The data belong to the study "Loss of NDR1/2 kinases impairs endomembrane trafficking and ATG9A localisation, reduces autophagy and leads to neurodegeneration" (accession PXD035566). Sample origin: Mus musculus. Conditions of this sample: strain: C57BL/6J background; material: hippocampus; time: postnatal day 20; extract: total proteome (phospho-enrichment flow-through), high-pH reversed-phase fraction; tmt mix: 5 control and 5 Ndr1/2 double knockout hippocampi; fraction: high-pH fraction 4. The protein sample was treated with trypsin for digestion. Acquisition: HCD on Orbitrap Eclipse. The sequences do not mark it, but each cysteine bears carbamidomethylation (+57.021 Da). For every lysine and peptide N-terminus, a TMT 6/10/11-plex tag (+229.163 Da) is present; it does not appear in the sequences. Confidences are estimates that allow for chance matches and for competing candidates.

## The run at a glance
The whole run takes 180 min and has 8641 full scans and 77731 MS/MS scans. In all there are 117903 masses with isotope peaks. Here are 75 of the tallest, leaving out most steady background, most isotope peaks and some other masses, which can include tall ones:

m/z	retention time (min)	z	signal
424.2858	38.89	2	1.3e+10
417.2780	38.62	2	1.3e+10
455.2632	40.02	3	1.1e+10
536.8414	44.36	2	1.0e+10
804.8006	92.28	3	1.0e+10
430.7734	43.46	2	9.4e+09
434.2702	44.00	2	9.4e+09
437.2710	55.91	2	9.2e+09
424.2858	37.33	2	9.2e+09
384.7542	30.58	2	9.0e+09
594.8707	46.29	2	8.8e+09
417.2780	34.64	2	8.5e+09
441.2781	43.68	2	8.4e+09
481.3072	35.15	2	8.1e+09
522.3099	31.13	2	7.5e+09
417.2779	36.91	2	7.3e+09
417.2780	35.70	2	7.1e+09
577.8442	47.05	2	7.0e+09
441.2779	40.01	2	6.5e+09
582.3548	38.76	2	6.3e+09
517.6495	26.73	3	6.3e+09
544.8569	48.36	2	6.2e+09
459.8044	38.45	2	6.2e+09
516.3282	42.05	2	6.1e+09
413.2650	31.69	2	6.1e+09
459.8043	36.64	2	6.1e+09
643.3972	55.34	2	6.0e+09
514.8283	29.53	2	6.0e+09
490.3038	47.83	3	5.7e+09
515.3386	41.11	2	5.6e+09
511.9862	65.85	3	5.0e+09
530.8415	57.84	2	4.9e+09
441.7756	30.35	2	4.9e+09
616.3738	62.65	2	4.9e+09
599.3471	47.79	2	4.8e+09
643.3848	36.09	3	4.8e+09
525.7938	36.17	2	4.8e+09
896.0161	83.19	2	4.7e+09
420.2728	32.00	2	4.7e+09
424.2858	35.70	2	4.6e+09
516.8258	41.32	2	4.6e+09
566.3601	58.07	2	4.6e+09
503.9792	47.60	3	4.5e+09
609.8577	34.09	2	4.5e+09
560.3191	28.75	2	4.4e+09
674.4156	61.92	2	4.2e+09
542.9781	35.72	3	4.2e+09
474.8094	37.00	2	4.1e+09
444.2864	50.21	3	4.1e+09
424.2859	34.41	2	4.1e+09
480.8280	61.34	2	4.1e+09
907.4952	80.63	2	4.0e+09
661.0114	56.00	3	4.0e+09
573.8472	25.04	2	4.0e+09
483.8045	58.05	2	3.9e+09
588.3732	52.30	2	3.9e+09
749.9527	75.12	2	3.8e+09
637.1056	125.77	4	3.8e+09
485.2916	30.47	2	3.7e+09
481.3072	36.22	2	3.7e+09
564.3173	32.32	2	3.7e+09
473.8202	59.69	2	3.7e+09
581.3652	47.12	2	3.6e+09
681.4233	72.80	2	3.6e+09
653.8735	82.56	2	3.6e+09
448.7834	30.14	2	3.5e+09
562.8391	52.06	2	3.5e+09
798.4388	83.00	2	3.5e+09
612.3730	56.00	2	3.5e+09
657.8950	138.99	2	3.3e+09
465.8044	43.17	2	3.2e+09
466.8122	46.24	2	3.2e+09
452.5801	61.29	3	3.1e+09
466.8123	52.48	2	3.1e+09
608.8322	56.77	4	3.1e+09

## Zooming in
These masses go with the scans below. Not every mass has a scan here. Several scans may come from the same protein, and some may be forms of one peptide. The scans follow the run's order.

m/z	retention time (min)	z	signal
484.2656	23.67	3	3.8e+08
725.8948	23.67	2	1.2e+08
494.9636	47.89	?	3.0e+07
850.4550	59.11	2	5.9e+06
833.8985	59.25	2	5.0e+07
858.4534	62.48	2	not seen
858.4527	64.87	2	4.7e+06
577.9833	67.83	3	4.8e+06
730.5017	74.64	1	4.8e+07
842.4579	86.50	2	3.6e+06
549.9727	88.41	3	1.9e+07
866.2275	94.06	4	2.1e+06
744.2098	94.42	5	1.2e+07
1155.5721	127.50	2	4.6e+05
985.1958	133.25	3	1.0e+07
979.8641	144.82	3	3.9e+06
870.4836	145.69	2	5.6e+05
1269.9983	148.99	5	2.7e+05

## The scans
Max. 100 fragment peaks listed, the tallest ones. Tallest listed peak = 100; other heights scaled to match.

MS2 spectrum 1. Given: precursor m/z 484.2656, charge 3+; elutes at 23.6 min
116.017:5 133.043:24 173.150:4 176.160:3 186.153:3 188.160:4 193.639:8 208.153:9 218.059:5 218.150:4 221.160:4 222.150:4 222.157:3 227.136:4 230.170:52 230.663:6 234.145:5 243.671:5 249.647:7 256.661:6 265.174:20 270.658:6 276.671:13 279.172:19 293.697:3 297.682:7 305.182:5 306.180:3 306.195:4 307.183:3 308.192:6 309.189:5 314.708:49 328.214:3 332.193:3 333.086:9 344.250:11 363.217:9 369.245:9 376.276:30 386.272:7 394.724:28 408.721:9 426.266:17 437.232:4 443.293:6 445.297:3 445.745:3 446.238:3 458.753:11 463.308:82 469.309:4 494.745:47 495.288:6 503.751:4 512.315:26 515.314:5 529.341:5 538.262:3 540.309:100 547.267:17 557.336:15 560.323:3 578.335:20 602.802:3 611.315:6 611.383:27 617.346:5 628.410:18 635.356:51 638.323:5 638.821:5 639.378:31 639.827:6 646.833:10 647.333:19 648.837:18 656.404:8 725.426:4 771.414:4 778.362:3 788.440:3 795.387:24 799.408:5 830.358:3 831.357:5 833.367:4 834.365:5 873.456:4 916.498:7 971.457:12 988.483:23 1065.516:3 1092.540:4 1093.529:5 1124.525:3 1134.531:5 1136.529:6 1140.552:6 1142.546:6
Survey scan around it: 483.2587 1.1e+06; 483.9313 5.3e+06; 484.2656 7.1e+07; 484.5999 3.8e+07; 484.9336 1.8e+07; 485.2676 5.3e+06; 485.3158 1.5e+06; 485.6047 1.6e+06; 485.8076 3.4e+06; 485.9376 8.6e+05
Hits:
1) RGNVCGDSK (high, 99%)
Protein: Elongation factor 1-alpha 2 (Eef1a2, P62631)
Fragment assignments: C(cam) immonium at 133.043 | b1²⁺ at 193.639 | internal CG at 218.059 | b2²⁺ at 222.150 | whole tag at 230.170 | b3-NH3²⁺ at 270.658 | b3²⁺ at 279.172 | internal CGD at 333.086 | y1 at 376.276 | b1 at 386.272 | b5²⁺ at 408.721 | b2-NH3 at 426.266 | b6²⁺ at 437.232 | b2 at 443.293 | y2-H2O at 445.297 | y2 at 463.308 | b7²⁺ at 494.745 | a3 at 529.341 | b8²⁺ at 538.262 | b3-NH3 at 540.309 | b3 at 557.336 | y3-H2O at 560.323 | y3 at 578.335 | y4-H2O at 617.346 | a4 at 628.410 | y4 at 635.356 | b4-NH3 at 639.378 | b4 at 656.404 | y5-NH3 at 778.362 | y5 at 795.387 | b5-NH3 at 799.408 | b6 at 873.456 | b7-NH3 at 971.457 | b7 at 988.483 | y8 at 1065.516

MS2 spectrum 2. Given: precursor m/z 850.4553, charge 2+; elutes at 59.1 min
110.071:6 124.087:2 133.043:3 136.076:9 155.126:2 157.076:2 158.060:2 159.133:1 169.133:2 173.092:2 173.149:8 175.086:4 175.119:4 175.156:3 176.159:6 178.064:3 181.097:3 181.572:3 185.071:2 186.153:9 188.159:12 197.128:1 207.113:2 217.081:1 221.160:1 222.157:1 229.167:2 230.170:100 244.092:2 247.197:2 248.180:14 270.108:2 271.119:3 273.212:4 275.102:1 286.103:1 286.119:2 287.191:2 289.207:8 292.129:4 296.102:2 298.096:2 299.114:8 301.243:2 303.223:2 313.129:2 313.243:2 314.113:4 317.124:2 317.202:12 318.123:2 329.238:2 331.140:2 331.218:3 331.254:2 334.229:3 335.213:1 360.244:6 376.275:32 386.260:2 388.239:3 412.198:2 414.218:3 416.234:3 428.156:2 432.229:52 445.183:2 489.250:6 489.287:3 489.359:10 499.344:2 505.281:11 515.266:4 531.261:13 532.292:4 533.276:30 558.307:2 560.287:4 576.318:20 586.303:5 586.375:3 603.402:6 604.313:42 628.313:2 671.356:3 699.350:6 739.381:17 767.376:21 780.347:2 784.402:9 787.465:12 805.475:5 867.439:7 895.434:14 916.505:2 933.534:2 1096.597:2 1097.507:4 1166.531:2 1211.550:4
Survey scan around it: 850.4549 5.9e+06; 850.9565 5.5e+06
Hits:
1) SDTAYQW[Oxidation]NLK (fairly high, 90%)
Protein: Oligodendrocyte-myelin glycoprotein (Omg, Q63912)
Fragment assignments: Y immonium at 136.076 | internal TA at 173.092 | internal DT at 217.081 | whole tag at 230.170 | a1 at 289.207 | internal YQ at 292.129 | internal W[Oxidation]N at 317.124 | b1 at 317.202 | internal QW[Oxidation] at 331.140 | y1 at 376.275 | b2-H2O at 414.218 | b2 at 432.229 | internal QW[Oxidation]N at 445.183 | y2 at 489.359 | a3 at 505.281 | b3-H2O at 515.266 | b3 at 533.276 | a4 at 576.318 | b4-H2O at 586.303 | y3-NH3 at 586.375 | y3 at 603.402 | b4 at 604.313 | a5 at 739.381 | b5 at 767.376 | y4-H2O at 787.465 | y4 at 805.475 | a6 at 867.439 | b6 at 895.434 | y5-NH3 at 916.505 | y5 at 933.534 | y6 at 1096.597 | b7 at 1097.507 | b8 at 1211.550

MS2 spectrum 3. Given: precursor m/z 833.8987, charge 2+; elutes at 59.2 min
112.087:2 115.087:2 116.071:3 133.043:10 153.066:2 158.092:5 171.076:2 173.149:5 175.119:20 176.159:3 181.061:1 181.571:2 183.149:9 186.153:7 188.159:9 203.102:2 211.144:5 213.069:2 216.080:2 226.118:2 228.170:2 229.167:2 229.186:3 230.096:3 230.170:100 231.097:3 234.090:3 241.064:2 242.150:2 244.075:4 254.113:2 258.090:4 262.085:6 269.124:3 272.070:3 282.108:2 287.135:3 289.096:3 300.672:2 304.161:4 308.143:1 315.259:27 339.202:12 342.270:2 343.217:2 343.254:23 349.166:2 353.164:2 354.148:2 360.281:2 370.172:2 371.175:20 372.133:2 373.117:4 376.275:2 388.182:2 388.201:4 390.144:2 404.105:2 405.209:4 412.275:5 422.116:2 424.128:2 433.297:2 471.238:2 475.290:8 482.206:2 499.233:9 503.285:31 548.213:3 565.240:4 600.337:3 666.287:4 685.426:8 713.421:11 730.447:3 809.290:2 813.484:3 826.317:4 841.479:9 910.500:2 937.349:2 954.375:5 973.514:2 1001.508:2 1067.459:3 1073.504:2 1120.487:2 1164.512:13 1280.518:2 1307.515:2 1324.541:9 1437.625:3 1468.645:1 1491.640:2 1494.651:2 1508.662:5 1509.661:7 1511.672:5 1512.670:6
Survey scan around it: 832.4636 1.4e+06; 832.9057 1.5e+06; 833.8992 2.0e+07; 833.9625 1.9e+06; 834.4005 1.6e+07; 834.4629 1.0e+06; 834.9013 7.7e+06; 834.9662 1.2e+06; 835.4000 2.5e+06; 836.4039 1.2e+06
Hits:
1) ICPLQCTCTER (high, 99%)
Protein: Oligodendrocyte-myelin glycoprotein (Omg, Q63912)
Fragment assignments: R-NH3 immonium at 112.087 | C(cam) immonium at 133.043 | y1-NH3 at 158.092 | y1 at 175.119 | whole tag at 230.170 | y2-NH3 at 287.135 | y2 at 304.161 | a1 at 315.259 | internal PLQ at 339.202 | b1 at 343.254 | internal CPL at 371.175 | internal QCT-H2O at 372.133 | y3-NH3 at 388.182 | internal QCT at 390.144 | internal CTC-H2O at 404.105 | y3 at 405.209 | internal CTC at 422.116 | a2 at 475.290 | internal CPLQ at 499.233 | b2 at 503.285 | y4-NH3 at 548.213 | y4 at 565.240 | b3 at 600.337 | y5 at 666.287 | a4 at 685.426 | b4 at 713.421 | y6-NH3 at 809.290 | a5 at 813.484 | y6 at 826.317 | b5 at 841.479 | y7-NH3 at 937.349 | y7 at 954.375 | a6 at 973.514 | b6 at 1001.508 | y8 at 1067.459 | y9 at 1164.512 | y10-NH3 at 1307.515 | y10 at 1324.541

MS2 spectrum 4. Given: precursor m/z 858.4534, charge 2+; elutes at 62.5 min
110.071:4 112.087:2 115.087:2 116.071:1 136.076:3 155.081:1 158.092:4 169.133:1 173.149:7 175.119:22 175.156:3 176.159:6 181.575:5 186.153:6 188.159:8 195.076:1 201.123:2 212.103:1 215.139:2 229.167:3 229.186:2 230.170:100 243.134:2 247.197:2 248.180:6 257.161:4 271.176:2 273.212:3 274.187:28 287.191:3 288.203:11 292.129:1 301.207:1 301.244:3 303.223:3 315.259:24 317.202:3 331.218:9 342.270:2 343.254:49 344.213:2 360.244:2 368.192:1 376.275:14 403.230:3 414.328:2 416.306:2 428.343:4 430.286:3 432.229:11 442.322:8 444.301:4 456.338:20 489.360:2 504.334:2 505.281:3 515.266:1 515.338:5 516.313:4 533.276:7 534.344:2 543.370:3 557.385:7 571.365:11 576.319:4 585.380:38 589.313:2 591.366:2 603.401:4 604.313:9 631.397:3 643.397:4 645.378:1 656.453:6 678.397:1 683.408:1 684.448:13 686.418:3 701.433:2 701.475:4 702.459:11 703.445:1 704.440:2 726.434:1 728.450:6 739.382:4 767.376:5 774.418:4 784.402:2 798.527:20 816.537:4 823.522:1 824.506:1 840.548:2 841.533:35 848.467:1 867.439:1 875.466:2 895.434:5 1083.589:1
Hits:
1) SDTAYQW[Dioxidation]NLK (low, 40%)
Protein: Oligodendrocyte-myelin glycoprotein (Omg, Q63912), if the peptide is right
Fragment assignments: Y immonium at 136.076 | whole tag at 230.170 | b1 at 317.202 | y1 at 376.275 | b2 at 432.229 | y2 at 489.360 | a3 at 505.281 | b3-H2O at 515.266 | b3 at 533.276 | a4 at 576.319 | y3 at 603.401 | b4 at 604.313 | a5 at 739.382 | b5 at 767.376 | a6 at 867.439 | b6 at 895.434

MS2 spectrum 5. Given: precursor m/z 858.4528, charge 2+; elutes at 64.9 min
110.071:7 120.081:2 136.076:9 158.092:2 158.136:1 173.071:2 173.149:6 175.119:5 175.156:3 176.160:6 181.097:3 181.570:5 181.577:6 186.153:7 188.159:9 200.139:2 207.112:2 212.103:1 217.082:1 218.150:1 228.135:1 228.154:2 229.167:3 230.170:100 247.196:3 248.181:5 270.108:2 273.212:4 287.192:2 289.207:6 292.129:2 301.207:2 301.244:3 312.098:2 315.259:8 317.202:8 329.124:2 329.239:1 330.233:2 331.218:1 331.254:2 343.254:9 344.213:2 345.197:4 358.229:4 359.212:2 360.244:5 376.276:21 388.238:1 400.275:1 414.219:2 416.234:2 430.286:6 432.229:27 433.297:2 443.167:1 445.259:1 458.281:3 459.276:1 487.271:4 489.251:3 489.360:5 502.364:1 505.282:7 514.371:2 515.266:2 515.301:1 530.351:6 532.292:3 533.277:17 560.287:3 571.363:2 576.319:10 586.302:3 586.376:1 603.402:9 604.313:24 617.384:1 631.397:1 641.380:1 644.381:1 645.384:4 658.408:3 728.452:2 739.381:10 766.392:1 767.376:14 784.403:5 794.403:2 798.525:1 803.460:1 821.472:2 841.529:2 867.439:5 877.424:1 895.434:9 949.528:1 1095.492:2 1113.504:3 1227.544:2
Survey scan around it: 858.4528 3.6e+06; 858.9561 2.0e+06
Against scan 2, this peptide measures about 16.00 Da heavier. Shared peaks include scan 2's b2, b3, b4, b5, b6, y1, y2 and y3. Shifted by that mass: scan 2's b7 to 1113.504, b8 to 1227.544, y4 to 821.472, y5 to 949.528.
Hits:
1) SDTAYQW[Dioxidation]NLK (fairly high, 90%)
Protein: Oligodendrocyte-myelin glycoprotein (Omg, Q63912)
Fragment assignments: Y immonium at 136.076 | whole tag at 230.170 | a1 at 289.207 | b1 at 317.202 | y1 at 376.276 | b2-H2O at 414.219 | b2 at 432.229 | y2 at 489.360 | a3 at 505.282 | b3-H2O at 515.266 | b3 at 533.277 | a4 at 576.319 | b4-H2O at 586.302 | y3-NH3 at 586.376 | y3 at 603.402 | b4 at 604.313 | a5 at 739.381 | b5 at 767.376 | y4-H2O at 803.460 | y4 at 821.472 | a6 at 867.439 | b6-H2O at 877.424 | b6 at 895.434 | y5 at 949.528 | b7-H2O at 1095.492 | b7 at 1113.504 | b8 at 1227.544

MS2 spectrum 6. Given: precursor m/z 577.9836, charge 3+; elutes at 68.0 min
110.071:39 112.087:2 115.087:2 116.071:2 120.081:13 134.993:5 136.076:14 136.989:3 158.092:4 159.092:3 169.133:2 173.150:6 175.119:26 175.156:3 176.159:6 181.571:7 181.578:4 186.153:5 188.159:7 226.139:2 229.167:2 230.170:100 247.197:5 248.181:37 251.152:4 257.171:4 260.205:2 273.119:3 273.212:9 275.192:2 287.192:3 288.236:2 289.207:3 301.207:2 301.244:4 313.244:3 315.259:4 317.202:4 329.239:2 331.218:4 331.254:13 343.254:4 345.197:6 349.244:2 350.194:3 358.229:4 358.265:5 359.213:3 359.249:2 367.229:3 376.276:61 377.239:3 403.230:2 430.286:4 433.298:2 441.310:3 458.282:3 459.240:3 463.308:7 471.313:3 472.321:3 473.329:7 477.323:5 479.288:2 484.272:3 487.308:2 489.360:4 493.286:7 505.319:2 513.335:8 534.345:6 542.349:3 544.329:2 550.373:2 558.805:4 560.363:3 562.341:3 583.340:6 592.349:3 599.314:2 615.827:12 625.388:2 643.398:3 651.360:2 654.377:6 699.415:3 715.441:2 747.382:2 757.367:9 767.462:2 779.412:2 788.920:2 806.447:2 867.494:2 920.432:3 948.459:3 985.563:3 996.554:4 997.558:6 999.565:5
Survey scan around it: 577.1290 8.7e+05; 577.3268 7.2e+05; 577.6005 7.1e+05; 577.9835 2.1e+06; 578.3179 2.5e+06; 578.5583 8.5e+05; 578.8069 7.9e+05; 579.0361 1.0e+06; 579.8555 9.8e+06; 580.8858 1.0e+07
Hits:
1) DRVALSNMNVIDR (high, 99%)
Protein: Puromycin-sensitive aminopeptidase (Npepps, Q11011)
Fragment assignments: R-NH3 immonium at 112.087 | y1-NH3 at 158.092 | y1 at 175.119 | whole tag at 230.170 | b2²⁺ at 251.152 | y2-NH3 at 273.119 | a1 at 317.202 | b1 at 345.197 | y3 at 403.230 | b2-NH3 at 484.272 | b7²⁺ at 493.286 | b8²⁺ at 558.805 | b3-NH3 at 583.340 | y5-NH3 at 599.314 | b9²⁺ at 615.827 | b4-NH3 at 654.377 | y6 at 747.382 | b5-NH3 at 767.462 | b12²⁺ at 779.412 | y8 at 948.459 | b7 at 985.563

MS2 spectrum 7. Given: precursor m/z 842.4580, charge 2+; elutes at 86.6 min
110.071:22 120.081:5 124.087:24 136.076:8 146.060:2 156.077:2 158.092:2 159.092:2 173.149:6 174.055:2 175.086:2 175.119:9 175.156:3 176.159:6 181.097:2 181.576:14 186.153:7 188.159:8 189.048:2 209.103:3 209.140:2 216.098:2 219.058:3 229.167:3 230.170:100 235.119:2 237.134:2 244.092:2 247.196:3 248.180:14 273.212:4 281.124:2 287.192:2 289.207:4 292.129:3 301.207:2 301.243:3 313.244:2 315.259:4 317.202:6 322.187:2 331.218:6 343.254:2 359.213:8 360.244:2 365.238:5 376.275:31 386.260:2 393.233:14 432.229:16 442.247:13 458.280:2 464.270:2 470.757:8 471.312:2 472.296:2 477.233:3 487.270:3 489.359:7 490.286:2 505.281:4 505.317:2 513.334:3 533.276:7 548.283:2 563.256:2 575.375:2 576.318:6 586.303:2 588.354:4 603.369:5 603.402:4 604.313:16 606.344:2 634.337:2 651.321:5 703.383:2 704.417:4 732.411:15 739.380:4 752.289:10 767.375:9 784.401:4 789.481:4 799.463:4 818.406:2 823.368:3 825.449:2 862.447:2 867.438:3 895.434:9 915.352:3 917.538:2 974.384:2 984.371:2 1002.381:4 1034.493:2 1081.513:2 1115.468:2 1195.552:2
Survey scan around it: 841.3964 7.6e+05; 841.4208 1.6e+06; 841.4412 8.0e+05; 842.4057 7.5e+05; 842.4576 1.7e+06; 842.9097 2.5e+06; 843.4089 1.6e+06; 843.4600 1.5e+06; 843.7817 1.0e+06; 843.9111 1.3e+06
Relative to scan 2, this peptide measures about 15.99 Da lighter. Recurring here: that scan's b2, b3, b4, b5, b6, y1, y2 and y3. Moved by the same mass: that scan's b7 to 1081.513, b8 to 1195.552, y4 to 789.481, y5 to 917.538.
Hits:
1) SDTAYQWNLK (high, 99%)
Protein: Oligodendrocyte-myelin glycoprotein (Omg, Q63912)
Fragment assignments: Y immonium at 136.076 | W immonium at 159.092 | whole tag at 230.170 | a1 at 289.207 | b1 at 317.202 | y1 at 376.275 | b2 at 432.229 | y2 at 489.359 | a3 at 505.281 | b3 at 533.276 | y7²⁺ at 576.318 | b4-H2O at 586.303 | y3 at 603.402 | b4 at 604.313 | a5 at 739.380 | b5 at 767.375 | y4 at 789.481 | a6 at 867.438 | b6 at 895.434 | y5 at 917.538 | b7 at 1081.513 | b8 at 1195.552

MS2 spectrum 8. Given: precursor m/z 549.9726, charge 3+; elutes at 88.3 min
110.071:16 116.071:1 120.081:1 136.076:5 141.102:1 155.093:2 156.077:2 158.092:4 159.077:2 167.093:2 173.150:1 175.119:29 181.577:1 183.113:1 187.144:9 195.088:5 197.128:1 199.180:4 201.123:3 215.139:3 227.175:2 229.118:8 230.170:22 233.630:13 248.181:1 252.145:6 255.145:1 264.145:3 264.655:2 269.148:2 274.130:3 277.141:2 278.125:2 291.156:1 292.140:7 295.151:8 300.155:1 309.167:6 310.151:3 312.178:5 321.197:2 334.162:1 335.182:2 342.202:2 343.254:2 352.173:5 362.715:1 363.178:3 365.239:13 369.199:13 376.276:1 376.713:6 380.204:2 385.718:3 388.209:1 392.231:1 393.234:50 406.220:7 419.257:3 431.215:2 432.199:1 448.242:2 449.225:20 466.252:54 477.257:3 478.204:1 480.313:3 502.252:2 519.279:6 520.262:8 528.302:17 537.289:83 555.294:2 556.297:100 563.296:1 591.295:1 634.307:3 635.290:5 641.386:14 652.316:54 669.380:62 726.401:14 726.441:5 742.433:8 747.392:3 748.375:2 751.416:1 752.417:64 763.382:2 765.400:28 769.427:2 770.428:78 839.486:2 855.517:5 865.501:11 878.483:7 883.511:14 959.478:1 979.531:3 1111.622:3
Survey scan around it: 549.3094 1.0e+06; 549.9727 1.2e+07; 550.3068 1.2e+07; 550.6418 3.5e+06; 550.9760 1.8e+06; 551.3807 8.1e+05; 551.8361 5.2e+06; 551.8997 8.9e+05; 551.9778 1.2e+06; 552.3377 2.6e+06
Hits:
1) YYITIIDAPGHR (high, 99%)
Protein: Elongation factor 1-alpha 2 (Eef1a2, P62631)
Fragment assignments: H immonium at 110.071 | Y immonium at 136.076 | y1-NH3 at 158.092 | internal GH-CO at 167.093 | y1 at 175.119 | internal IT-CO at 187.144 | internal GH at 195.088 | internal IT-H2O at 197.128 | internal II-CO at 199.180 | internal ID-CO at 201.123 | internal IT at 215.139 | internal II at 227.175 | internal ID at 229.118 | whole tag at 230.170 | y4²⁺ at 233.630 | y5²⁺ at 269.148 | internal PGH at 292.140 | y2-NH3 at 295.151 | internal IDA at 300.155 | y2 at 312.178 | internal IID at 342.202 | y3-NH3 at 352.173 | internal APGH at 363.178 | a1 at 365.239 | y3 at 369.199 | b1 at 393.234 | y4-H2O at 448.242 | y4-NH3 at 449.225 | y4 at 466.252 | y5-NH3 at 520.262 | a2 at 528.302 | y5 at 537.289 | b2 at 556.297 | y6-H2O at 634.307 | y6-NH3 at 635.290 | a3 at 641.386 | y6 at 652.316 | b3 at 669.380 | a4 at 742.433 | y7-H2O at 747.392 | y7-NH3 at 748.375 | b4-H2O at 752.417 | y7 at 765.400 | b4 at 770.428 | a5 at 855.517 | b5-H2O at 865.501 | y8 at 878.483 | b5 at 883.511 | y9 at 979.531 | b7 at 1111.622

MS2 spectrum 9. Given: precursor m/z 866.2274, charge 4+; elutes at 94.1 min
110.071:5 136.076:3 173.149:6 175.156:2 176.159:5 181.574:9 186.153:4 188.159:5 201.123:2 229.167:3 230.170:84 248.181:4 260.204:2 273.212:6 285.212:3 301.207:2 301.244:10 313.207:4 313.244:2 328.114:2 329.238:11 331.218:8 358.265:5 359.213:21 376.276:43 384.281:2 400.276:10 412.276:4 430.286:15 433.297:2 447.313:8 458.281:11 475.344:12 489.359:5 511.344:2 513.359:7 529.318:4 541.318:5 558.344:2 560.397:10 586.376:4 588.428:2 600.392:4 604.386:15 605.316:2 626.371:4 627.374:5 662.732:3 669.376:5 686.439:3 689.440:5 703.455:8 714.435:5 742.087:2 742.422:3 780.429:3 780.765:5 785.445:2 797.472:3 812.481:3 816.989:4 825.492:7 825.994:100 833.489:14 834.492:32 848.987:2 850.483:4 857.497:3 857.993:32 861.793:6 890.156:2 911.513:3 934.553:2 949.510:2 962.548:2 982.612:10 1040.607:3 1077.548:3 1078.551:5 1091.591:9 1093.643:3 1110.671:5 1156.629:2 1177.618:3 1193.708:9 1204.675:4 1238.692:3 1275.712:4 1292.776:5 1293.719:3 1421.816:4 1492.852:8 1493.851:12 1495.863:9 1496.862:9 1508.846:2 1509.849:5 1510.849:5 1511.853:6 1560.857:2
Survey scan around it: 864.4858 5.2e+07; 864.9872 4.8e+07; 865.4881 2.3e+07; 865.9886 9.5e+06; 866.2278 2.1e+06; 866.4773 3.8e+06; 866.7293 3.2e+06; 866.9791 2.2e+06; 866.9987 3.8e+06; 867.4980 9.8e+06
Hits:
1) VALSNM[Oxidation]NVIDRKPYPDDENLVEVK (fairly high, 90%)
Protein: Puromycin-sensitive aminopeptidase (Npepps, Q11011)
Fragment assignments: Y immonium at 136.076 | whole tag at 230.170 | a1 at 301.244 | b1 at 329.238 | y1-H2O at 358.265 | y1 at 376.276 | b2 at 400.276 | y2 at 475.344 | b3 at 513.359 | y3-H2O at 586.376 | b4 at 600.392 | y3 at 604.386 | a5 at 686.439 | y4 at 703.455 | b5 at 714.435 | b6-CH4SO at 797.472 | b7-CH4SO at 911.513 | b10-CH4SO at 1238.692

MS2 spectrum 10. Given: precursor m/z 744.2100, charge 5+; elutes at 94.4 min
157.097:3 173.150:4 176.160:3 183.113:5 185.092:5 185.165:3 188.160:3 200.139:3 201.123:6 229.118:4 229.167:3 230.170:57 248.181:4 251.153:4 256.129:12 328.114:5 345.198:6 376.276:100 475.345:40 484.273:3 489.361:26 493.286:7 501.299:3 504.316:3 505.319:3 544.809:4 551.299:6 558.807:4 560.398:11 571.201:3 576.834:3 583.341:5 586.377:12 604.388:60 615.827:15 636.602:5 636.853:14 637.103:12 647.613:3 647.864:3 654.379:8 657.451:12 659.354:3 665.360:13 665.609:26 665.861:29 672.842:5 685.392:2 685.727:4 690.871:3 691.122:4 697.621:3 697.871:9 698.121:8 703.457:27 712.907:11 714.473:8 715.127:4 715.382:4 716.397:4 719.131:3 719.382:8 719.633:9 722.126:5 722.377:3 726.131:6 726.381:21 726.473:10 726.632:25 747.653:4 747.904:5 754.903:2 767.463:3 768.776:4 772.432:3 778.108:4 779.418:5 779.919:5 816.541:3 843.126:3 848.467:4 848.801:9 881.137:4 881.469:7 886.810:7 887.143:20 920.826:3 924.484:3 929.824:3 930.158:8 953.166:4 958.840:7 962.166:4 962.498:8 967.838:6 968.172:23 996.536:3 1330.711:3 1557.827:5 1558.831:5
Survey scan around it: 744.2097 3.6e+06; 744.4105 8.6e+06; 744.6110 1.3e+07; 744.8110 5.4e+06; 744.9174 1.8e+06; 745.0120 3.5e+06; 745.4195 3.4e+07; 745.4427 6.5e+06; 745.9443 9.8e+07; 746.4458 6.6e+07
Against scan 6, this peptide measures about 1985.08 Da heavier. The peaks in common include that scan's b1, b2²⁺, b7²⁺, b8²⁺, b9²⁺ and b12²⁺.
Hits:
1) DRVALSNMNVIDRKPYPDDENLVEVK (high, 99%)
Protein: Puromycin-sensitive aminopeptidase (Npepps, Q11011)
Fragment assignments: whole tag at 230.170 | b2²⁺ at 251.153 | internal PDD at 328.114 | b1 at 345.198 | y1 at 376.276 | y2 at 475.345 | b2-NH3 at 484.273 | b7²⁺ at 493.286 | b2 at 501.299 | b8²⁺ at 558.807 | internal PDDEN at 571.201 | b3-NH3 at 583.341 | y3-H2O at 586.377 | y3 at 604.388 | b9²⁺ at 615.827 | b4-NH3 at 654.379 | b10²⁺ at 665.360 | y4 at 703.457 | b5-NH3 at 767.463 | b12²⁺ at 779.418 | b12²⁺ iso1 at 779.919 | y5 at 816.541 | b18³⁺ at 848.467 | b18³⁺ iso1 at 848.801 | b19³⁺ at 886.810 | b19³⁺ iso1 at 887.143 | b20³⁺ at 929.824 | b20³⁺ iso1 at 930.158 | b21³⁺ at 967.838 | b12 at 1557.827 | b12 iso1 at 1558.831

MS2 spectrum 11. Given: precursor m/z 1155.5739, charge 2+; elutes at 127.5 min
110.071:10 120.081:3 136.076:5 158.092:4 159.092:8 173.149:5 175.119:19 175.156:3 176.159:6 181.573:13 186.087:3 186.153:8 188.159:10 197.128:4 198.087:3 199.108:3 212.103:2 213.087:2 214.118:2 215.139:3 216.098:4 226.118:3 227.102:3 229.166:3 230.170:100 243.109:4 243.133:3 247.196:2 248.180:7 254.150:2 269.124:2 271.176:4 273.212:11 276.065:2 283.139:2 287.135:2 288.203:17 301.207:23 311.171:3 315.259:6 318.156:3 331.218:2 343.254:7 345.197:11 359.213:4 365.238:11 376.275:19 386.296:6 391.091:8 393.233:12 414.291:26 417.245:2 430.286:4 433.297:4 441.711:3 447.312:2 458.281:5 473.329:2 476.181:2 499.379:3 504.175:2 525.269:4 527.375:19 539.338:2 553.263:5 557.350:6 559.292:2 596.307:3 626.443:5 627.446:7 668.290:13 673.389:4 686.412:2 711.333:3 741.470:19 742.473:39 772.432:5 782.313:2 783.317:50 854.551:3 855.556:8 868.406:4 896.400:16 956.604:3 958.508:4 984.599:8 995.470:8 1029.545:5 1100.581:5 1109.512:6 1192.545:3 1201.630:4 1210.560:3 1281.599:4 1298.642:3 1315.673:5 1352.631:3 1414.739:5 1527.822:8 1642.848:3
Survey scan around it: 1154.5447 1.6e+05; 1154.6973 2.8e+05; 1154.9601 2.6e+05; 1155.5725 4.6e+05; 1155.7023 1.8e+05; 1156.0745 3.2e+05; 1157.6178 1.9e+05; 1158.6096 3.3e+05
Hits:
1) YCDDIVNTAAWGGQLELR (high, 99%)
Protein: Deubiquitinase OTUD6B (Otud6b, Q8K2H2)
Fragment assignments: Y immonium at 136.076 | y1-NH3 at 158.092 | W immonium at 159.092 | y1 at 175.119 | whole tag at 230.170 | internal GGQ at 243.109 | internal NTA-H2O at 269.124 | y2-NH3 at 271.176 | internal NTA at 287.135 | y2 at 288.203 | a1 at 365.238 | internal CDD at 391.091 | b1 at 393.233 | y3 at 417.245 | internal CDDI at 504.175 | a2 at 525.269 | b2 at 553.263 | b3 at 668.290 | y7 at 772.432 | b4 at 783.317 | a5 at 868.406 | b5 at 896.400 | y8 at 958.508 | b6 at 995.470 | y9 at 1029.545 | y10 at 1100.581 | b7 at 1109.512 | b8-H2O at 1192.545 | y11 at 1201.630 | b8 at 1210.560 | b9 at 1281.599 | y12-NH3 at 1298.642 | y12 at 1315.673 | b10 at 1352.631 | y13 at 1414.739 | y14 at 1527.822 | y15 at 1642.848

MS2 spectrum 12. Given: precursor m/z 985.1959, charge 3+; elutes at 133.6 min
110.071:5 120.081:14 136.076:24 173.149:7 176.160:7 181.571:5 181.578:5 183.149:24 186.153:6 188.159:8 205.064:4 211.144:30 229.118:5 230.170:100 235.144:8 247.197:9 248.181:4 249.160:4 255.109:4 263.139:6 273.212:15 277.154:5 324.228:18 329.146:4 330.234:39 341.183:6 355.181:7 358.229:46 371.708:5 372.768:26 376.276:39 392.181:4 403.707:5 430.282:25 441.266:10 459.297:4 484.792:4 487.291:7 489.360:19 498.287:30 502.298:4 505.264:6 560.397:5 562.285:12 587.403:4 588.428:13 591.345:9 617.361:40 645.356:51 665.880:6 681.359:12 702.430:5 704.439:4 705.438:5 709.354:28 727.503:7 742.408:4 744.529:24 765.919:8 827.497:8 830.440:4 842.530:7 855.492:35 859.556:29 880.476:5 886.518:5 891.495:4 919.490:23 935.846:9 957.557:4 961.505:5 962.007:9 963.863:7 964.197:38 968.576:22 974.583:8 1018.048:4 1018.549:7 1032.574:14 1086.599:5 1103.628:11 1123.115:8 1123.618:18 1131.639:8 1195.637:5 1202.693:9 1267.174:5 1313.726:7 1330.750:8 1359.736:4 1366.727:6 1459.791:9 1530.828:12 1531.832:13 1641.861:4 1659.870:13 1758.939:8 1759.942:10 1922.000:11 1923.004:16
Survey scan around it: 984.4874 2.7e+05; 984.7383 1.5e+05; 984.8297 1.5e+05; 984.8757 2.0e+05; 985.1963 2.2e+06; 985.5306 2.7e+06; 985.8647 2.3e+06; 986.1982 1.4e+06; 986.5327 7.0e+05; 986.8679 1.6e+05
Hits:
1) QM[Oxidation]GFPLIYVEAEQVEDDRVLK (high, 99%)
Protein: Puromycin-sensitive aminopeptidase (Npepps, Q11011)
Fragment assignments: F immonium at 120.081 | Y immonium at 136.076 | internal PL-CO at 183.149 | internal M[Oxidation]G at 205.064 | internal PL at 211.144 | internal VE at 229.118 | whole tag at 230.170 | internal YV-CO at 235.144 | internal IY-CO at 249.160 | internal YV at 263.139 | internal IY at 277.154 | internal PLI at 324.228 | internal AEQ at 329.146 | a1 at 330.234 | b1 at 358.229 | y4²⁺ at 372.768 | y1 at 376.276 | internal YVE at 392.181 | y5²⁺ at 430.282 | b2-CH4SO at 441.266 | internal PLIY at 487.291 | y2 at 489.360 | b3-CH4SO at 498.287 | b2 at 505.264 | b3 at 562.285 | y3 at 588.428 | b4-CH4SO at 645.356 | y9²⁺ at 665.880 | a4 at 681.359 | b4 at 709.354 | y4-NH3 at 727.503 | b5-CH4SO at 742.408 | y4 at 744.529 | y11²⁺ at 765.919 | y12²⁺ at 830.440 | y5-NH3 at 842.530 | b6-CH4SO at 855.492 | y5 at 859.556 | a6 at 891.495 | b6 at 919.490 | y6-NH3 at 957.557 | y14²⁺ at 961.505 | y14²⁺ iso1 at 962.007 | p-CH4SO³⁺ at 963.863 | b7-CH4SO at 968.576 | y6 at 974.583 | y15²⁺ at 1018.048 | y15²⁺ iso1 at 1018.549 | b7 at 1032.574 | y7-NH3 at 1086.599 | y7 at 1103.628 | y17²⁺ at 1123.115 | y17²⁺ iso1 at 1123.618 | b8-CH4SO at 1131.639 | b8 at 1195.637 | y8 at 1202.693 | y9-NH3 at 1313.726 | y9 at 1330.750 | y10 at 1459.791 | y11 at 1530.828 | y11 iso1 at 1531.832 | y12-H2O at 1641.861 | y12 at 1659.870 | y13 at 1758.939 | y13 iso1 at 1759.942 | y14 at 1922.000 | y14 iso1 at 1923.004

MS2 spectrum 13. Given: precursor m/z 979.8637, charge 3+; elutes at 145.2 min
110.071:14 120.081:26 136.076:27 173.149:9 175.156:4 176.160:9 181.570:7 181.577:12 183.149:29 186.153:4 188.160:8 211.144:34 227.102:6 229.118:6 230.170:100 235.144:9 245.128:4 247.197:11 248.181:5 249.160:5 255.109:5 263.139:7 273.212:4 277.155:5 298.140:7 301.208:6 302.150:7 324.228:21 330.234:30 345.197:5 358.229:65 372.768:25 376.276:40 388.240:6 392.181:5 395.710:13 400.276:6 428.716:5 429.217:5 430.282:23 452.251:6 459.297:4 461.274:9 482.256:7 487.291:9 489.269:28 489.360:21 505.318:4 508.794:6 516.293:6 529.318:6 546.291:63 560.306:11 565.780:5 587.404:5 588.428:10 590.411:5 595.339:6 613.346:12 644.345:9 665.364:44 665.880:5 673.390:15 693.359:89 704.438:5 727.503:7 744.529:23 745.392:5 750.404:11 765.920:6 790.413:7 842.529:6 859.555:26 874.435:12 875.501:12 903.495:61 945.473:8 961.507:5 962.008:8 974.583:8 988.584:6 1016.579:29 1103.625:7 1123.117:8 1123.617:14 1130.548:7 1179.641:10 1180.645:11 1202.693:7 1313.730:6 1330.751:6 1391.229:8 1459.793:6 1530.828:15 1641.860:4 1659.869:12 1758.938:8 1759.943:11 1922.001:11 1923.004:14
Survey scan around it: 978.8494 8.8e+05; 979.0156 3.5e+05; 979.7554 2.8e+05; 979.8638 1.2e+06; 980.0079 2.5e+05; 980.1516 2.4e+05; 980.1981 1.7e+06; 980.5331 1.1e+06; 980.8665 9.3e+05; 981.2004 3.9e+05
Compared with scan 12, this peptide measures about 16.00 Da lighter. The peaks in common include scan 12's y10, y11, y11²⁺, y12, y13, y14, y14²⁺ and y17²⁺. Moved by the same mass: scan 12's b2 to 489.269, b3 to 546.291, b4 to 693.359, b6 to 903.495, b7 to 1016.579.
Hits:
1) QMGFPLIYVEAEQVEDDRVLK (high, 99%)
Protein: Puromycin-sensitive aminopeptidase (Npepps, Q11011)
Fragment assignments: F immonium at 120.081 | Y immonium at 136.076 | internal PL-CO at 183.149 | internal PL at 211.144 | internal VE at 229.118 | whole tag at 230.170 | internal YV-CO at 235.144 | internal FP at 245.128 | internal IY-CO at 249.160 | internal YV at 263.139 | internal IY at 277.155 | internal GFP at 302.150 | internal PLI at 324.228 | a1 at 330.234 | b1 at 358.229 | y4²⁺ at 372.768 | y1 at 376.276 | internal YVE at 392.181 | y5²⁺ at 430.282 | a2 at 461.274 | internal PLIY at 487.291 | b2 at 489.269 | y2 at 489.360 | b3 at 546.291 | y3 at 588.428 | a4 at 665.364 | y9²⁺ at 665.880 | b4 at 693.359 | y4-NH3 at 727.503 | y4 at 744.529 | y11²⁺ at 765.920 | b5 at 790.413 | y5-NH3 at 842.529 | y5 at 859.555 | a6 at 875.501 | b6 at 903.495 | y14²⁺ at 961.507 | y14²⁺ iso1 at 962.008 | y6 at 974.583 | a7 at 988.584 | b7 at 1016.579 | y7 at 1103.625 | y17²⁺ at 1123.117 | y17²⁺ iso1 at 1123.617 | b8 at 1179.641 | b8 iso1 at 1180.645 | y8 at 1202.693 | y9-NH3 at 1313.730 | y9 at 1330.751 | y10 at 1459.793 | y11 at 1530.828 | y12-H2O at 1641.860 | y12 at 1659.869 | y13 at 1758.938 | y13 iso1 at 1759.943 | y14 at 1922.001 | y14 iso1 at 1923.004

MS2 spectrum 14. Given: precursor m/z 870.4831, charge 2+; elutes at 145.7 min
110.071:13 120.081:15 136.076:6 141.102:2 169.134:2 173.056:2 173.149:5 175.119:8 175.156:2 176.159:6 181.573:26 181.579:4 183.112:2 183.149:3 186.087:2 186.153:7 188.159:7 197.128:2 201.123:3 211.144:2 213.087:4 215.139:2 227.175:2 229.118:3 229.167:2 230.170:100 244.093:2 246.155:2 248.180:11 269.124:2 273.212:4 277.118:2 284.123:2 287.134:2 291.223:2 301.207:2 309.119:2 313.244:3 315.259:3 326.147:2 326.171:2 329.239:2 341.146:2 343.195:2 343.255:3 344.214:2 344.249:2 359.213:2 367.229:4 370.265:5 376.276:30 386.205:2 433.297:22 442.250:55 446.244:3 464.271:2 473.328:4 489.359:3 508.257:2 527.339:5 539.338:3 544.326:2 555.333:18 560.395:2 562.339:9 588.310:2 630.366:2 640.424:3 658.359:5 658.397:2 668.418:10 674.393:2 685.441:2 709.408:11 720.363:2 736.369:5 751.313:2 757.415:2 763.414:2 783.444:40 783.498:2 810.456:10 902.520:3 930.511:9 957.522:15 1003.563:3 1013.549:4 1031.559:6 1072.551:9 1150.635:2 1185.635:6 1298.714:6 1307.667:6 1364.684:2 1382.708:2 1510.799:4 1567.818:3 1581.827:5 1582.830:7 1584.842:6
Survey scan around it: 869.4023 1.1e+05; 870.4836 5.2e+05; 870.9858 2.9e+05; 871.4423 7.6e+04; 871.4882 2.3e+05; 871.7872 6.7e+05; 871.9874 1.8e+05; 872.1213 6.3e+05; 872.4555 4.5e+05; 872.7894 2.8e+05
Hits:
1) PDLLDFTFEGK (high, 99%)
Protein: Puromycin-sensitive aminopeptidase (Npepps, Q11011)
Fragment assignments: F immonium at 120.081 | internal DL-CO at 201.123 | internal LL at 227.175 | internal DL at 229.118 | whole tag at 230.170 | internal FE at 277.118 | y1 at 376.276 | y2 at 433.297 | b2 at 442.250 | a3 at 527.339 | y3-H2O at 544.326 | b3 at 555.333 | y3 at 562.339 | a4 at 640.424 | b4 at 668.418 | y4 at 709.408 | b5 at 783.444 | y5 at 810.456 | a6 at 902.520 | b6 at 930.511 | y6 at 957.522 | a7 at 1003.563 | b7-H2O at 1013.549 | b7 at 1031.559 | y7 at 1072.551 | y8 at 1185.635 | y9 at 1298.714 | b9 at 1307.667 | b10 at 1364.684

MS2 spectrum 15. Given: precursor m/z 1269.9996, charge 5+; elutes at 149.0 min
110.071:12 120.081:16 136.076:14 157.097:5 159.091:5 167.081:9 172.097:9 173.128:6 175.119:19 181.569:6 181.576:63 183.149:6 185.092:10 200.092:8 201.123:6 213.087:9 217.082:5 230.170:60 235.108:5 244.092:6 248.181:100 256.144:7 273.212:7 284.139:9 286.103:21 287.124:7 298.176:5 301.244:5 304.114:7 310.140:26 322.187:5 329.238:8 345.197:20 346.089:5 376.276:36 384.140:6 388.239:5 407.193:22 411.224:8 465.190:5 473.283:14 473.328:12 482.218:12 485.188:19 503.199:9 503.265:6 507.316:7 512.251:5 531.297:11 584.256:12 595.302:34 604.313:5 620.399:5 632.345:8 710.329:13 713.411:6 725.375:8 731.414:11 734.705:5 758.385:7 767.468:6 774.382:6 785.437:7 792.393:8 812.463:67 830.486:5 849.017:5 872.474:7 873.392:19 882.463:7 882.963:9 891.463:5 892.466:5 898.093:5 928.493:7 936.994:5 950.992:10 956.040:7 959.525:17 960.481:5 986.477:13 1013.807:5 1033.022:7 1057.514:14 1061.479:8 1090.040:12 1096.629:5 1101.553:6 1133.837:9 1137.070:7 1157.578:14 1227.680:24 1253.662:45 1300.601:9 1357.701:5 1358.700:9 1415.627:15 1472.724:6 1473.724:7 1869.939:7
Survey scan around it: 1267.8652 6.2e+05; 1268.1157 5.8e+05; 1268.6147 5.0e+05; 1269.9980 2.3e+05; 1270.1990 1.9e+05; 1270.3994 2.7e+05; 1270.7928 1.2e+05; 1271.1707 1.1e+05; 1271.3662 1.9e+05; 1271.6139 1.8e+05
Hits: none found

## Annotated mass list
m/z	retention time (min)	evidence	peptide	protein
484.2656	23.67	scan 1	RGNVCGDSK	Eef1a2
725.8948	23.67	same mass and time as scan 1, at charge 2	RGNVCGDSK	Eef1a2
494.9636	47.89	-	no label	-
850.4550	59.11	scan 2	SDTAYQW[Oxidation]NLK	Omg
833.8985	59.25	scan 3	ICPLQCTCTER	Omg
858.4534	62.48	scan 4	SDTAYQW[Dioxidation]NLK (only a guess)	Omg, if the peptide is right
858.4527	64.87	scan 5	SDTAYQW[Dioxidation]NLK	Omg
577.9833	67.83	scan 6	DRVALSNMNVIDR	Npepps
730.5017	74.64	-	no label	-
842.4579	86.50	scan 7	SDTAYQWNLK	Omg
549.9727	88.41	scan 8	YYITIIDAPGHR	Eef1a2
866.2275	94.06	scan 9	VALSNM[Oxidation]NVIDRKPYPDDENLVEVK	Npepps
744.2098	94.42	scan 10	DRVALSNMNVIDRKPYPDDENLVEVK	Npepps
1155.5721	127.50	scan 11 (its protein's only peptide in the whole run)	YCDDIVNTAAWGGQLELR	Otud6b (rests on one peptide)
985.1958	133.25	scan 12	QM[Oxidation]GFPLIYVEAEQVEDDRVLK	Npepps
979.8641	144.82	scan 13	QMGFPLIYVEAEQVEDDRVLK	Npepps
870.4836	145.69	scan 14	PDLLDFTFEGK	Npepps
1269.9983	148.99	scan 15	no label	-

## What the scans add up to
- Scans 1 and 8: 2 peptides of Elongation factor 1-alpha 2 (Eef1a2, P62631). These scans cover residues 85-96 and 322-330 of its 463 residues.
- Scans 2, 3, 5 and 7: 2 peptides of Oligodendrocyte-myelin glycoprotein (Omg, Q63912). These scans cover residues 25-35 and 117-126 of its 440 residues. Scan 4 may belong here too.
- Scans 6, 9, 10, 12, 13 and 14: 5 peptides of Puromycin-sensitive aminopeptidase (Npepps, Q11011). These scans cover residues 70-80, 210-235 and 501-521 of its 920 residues.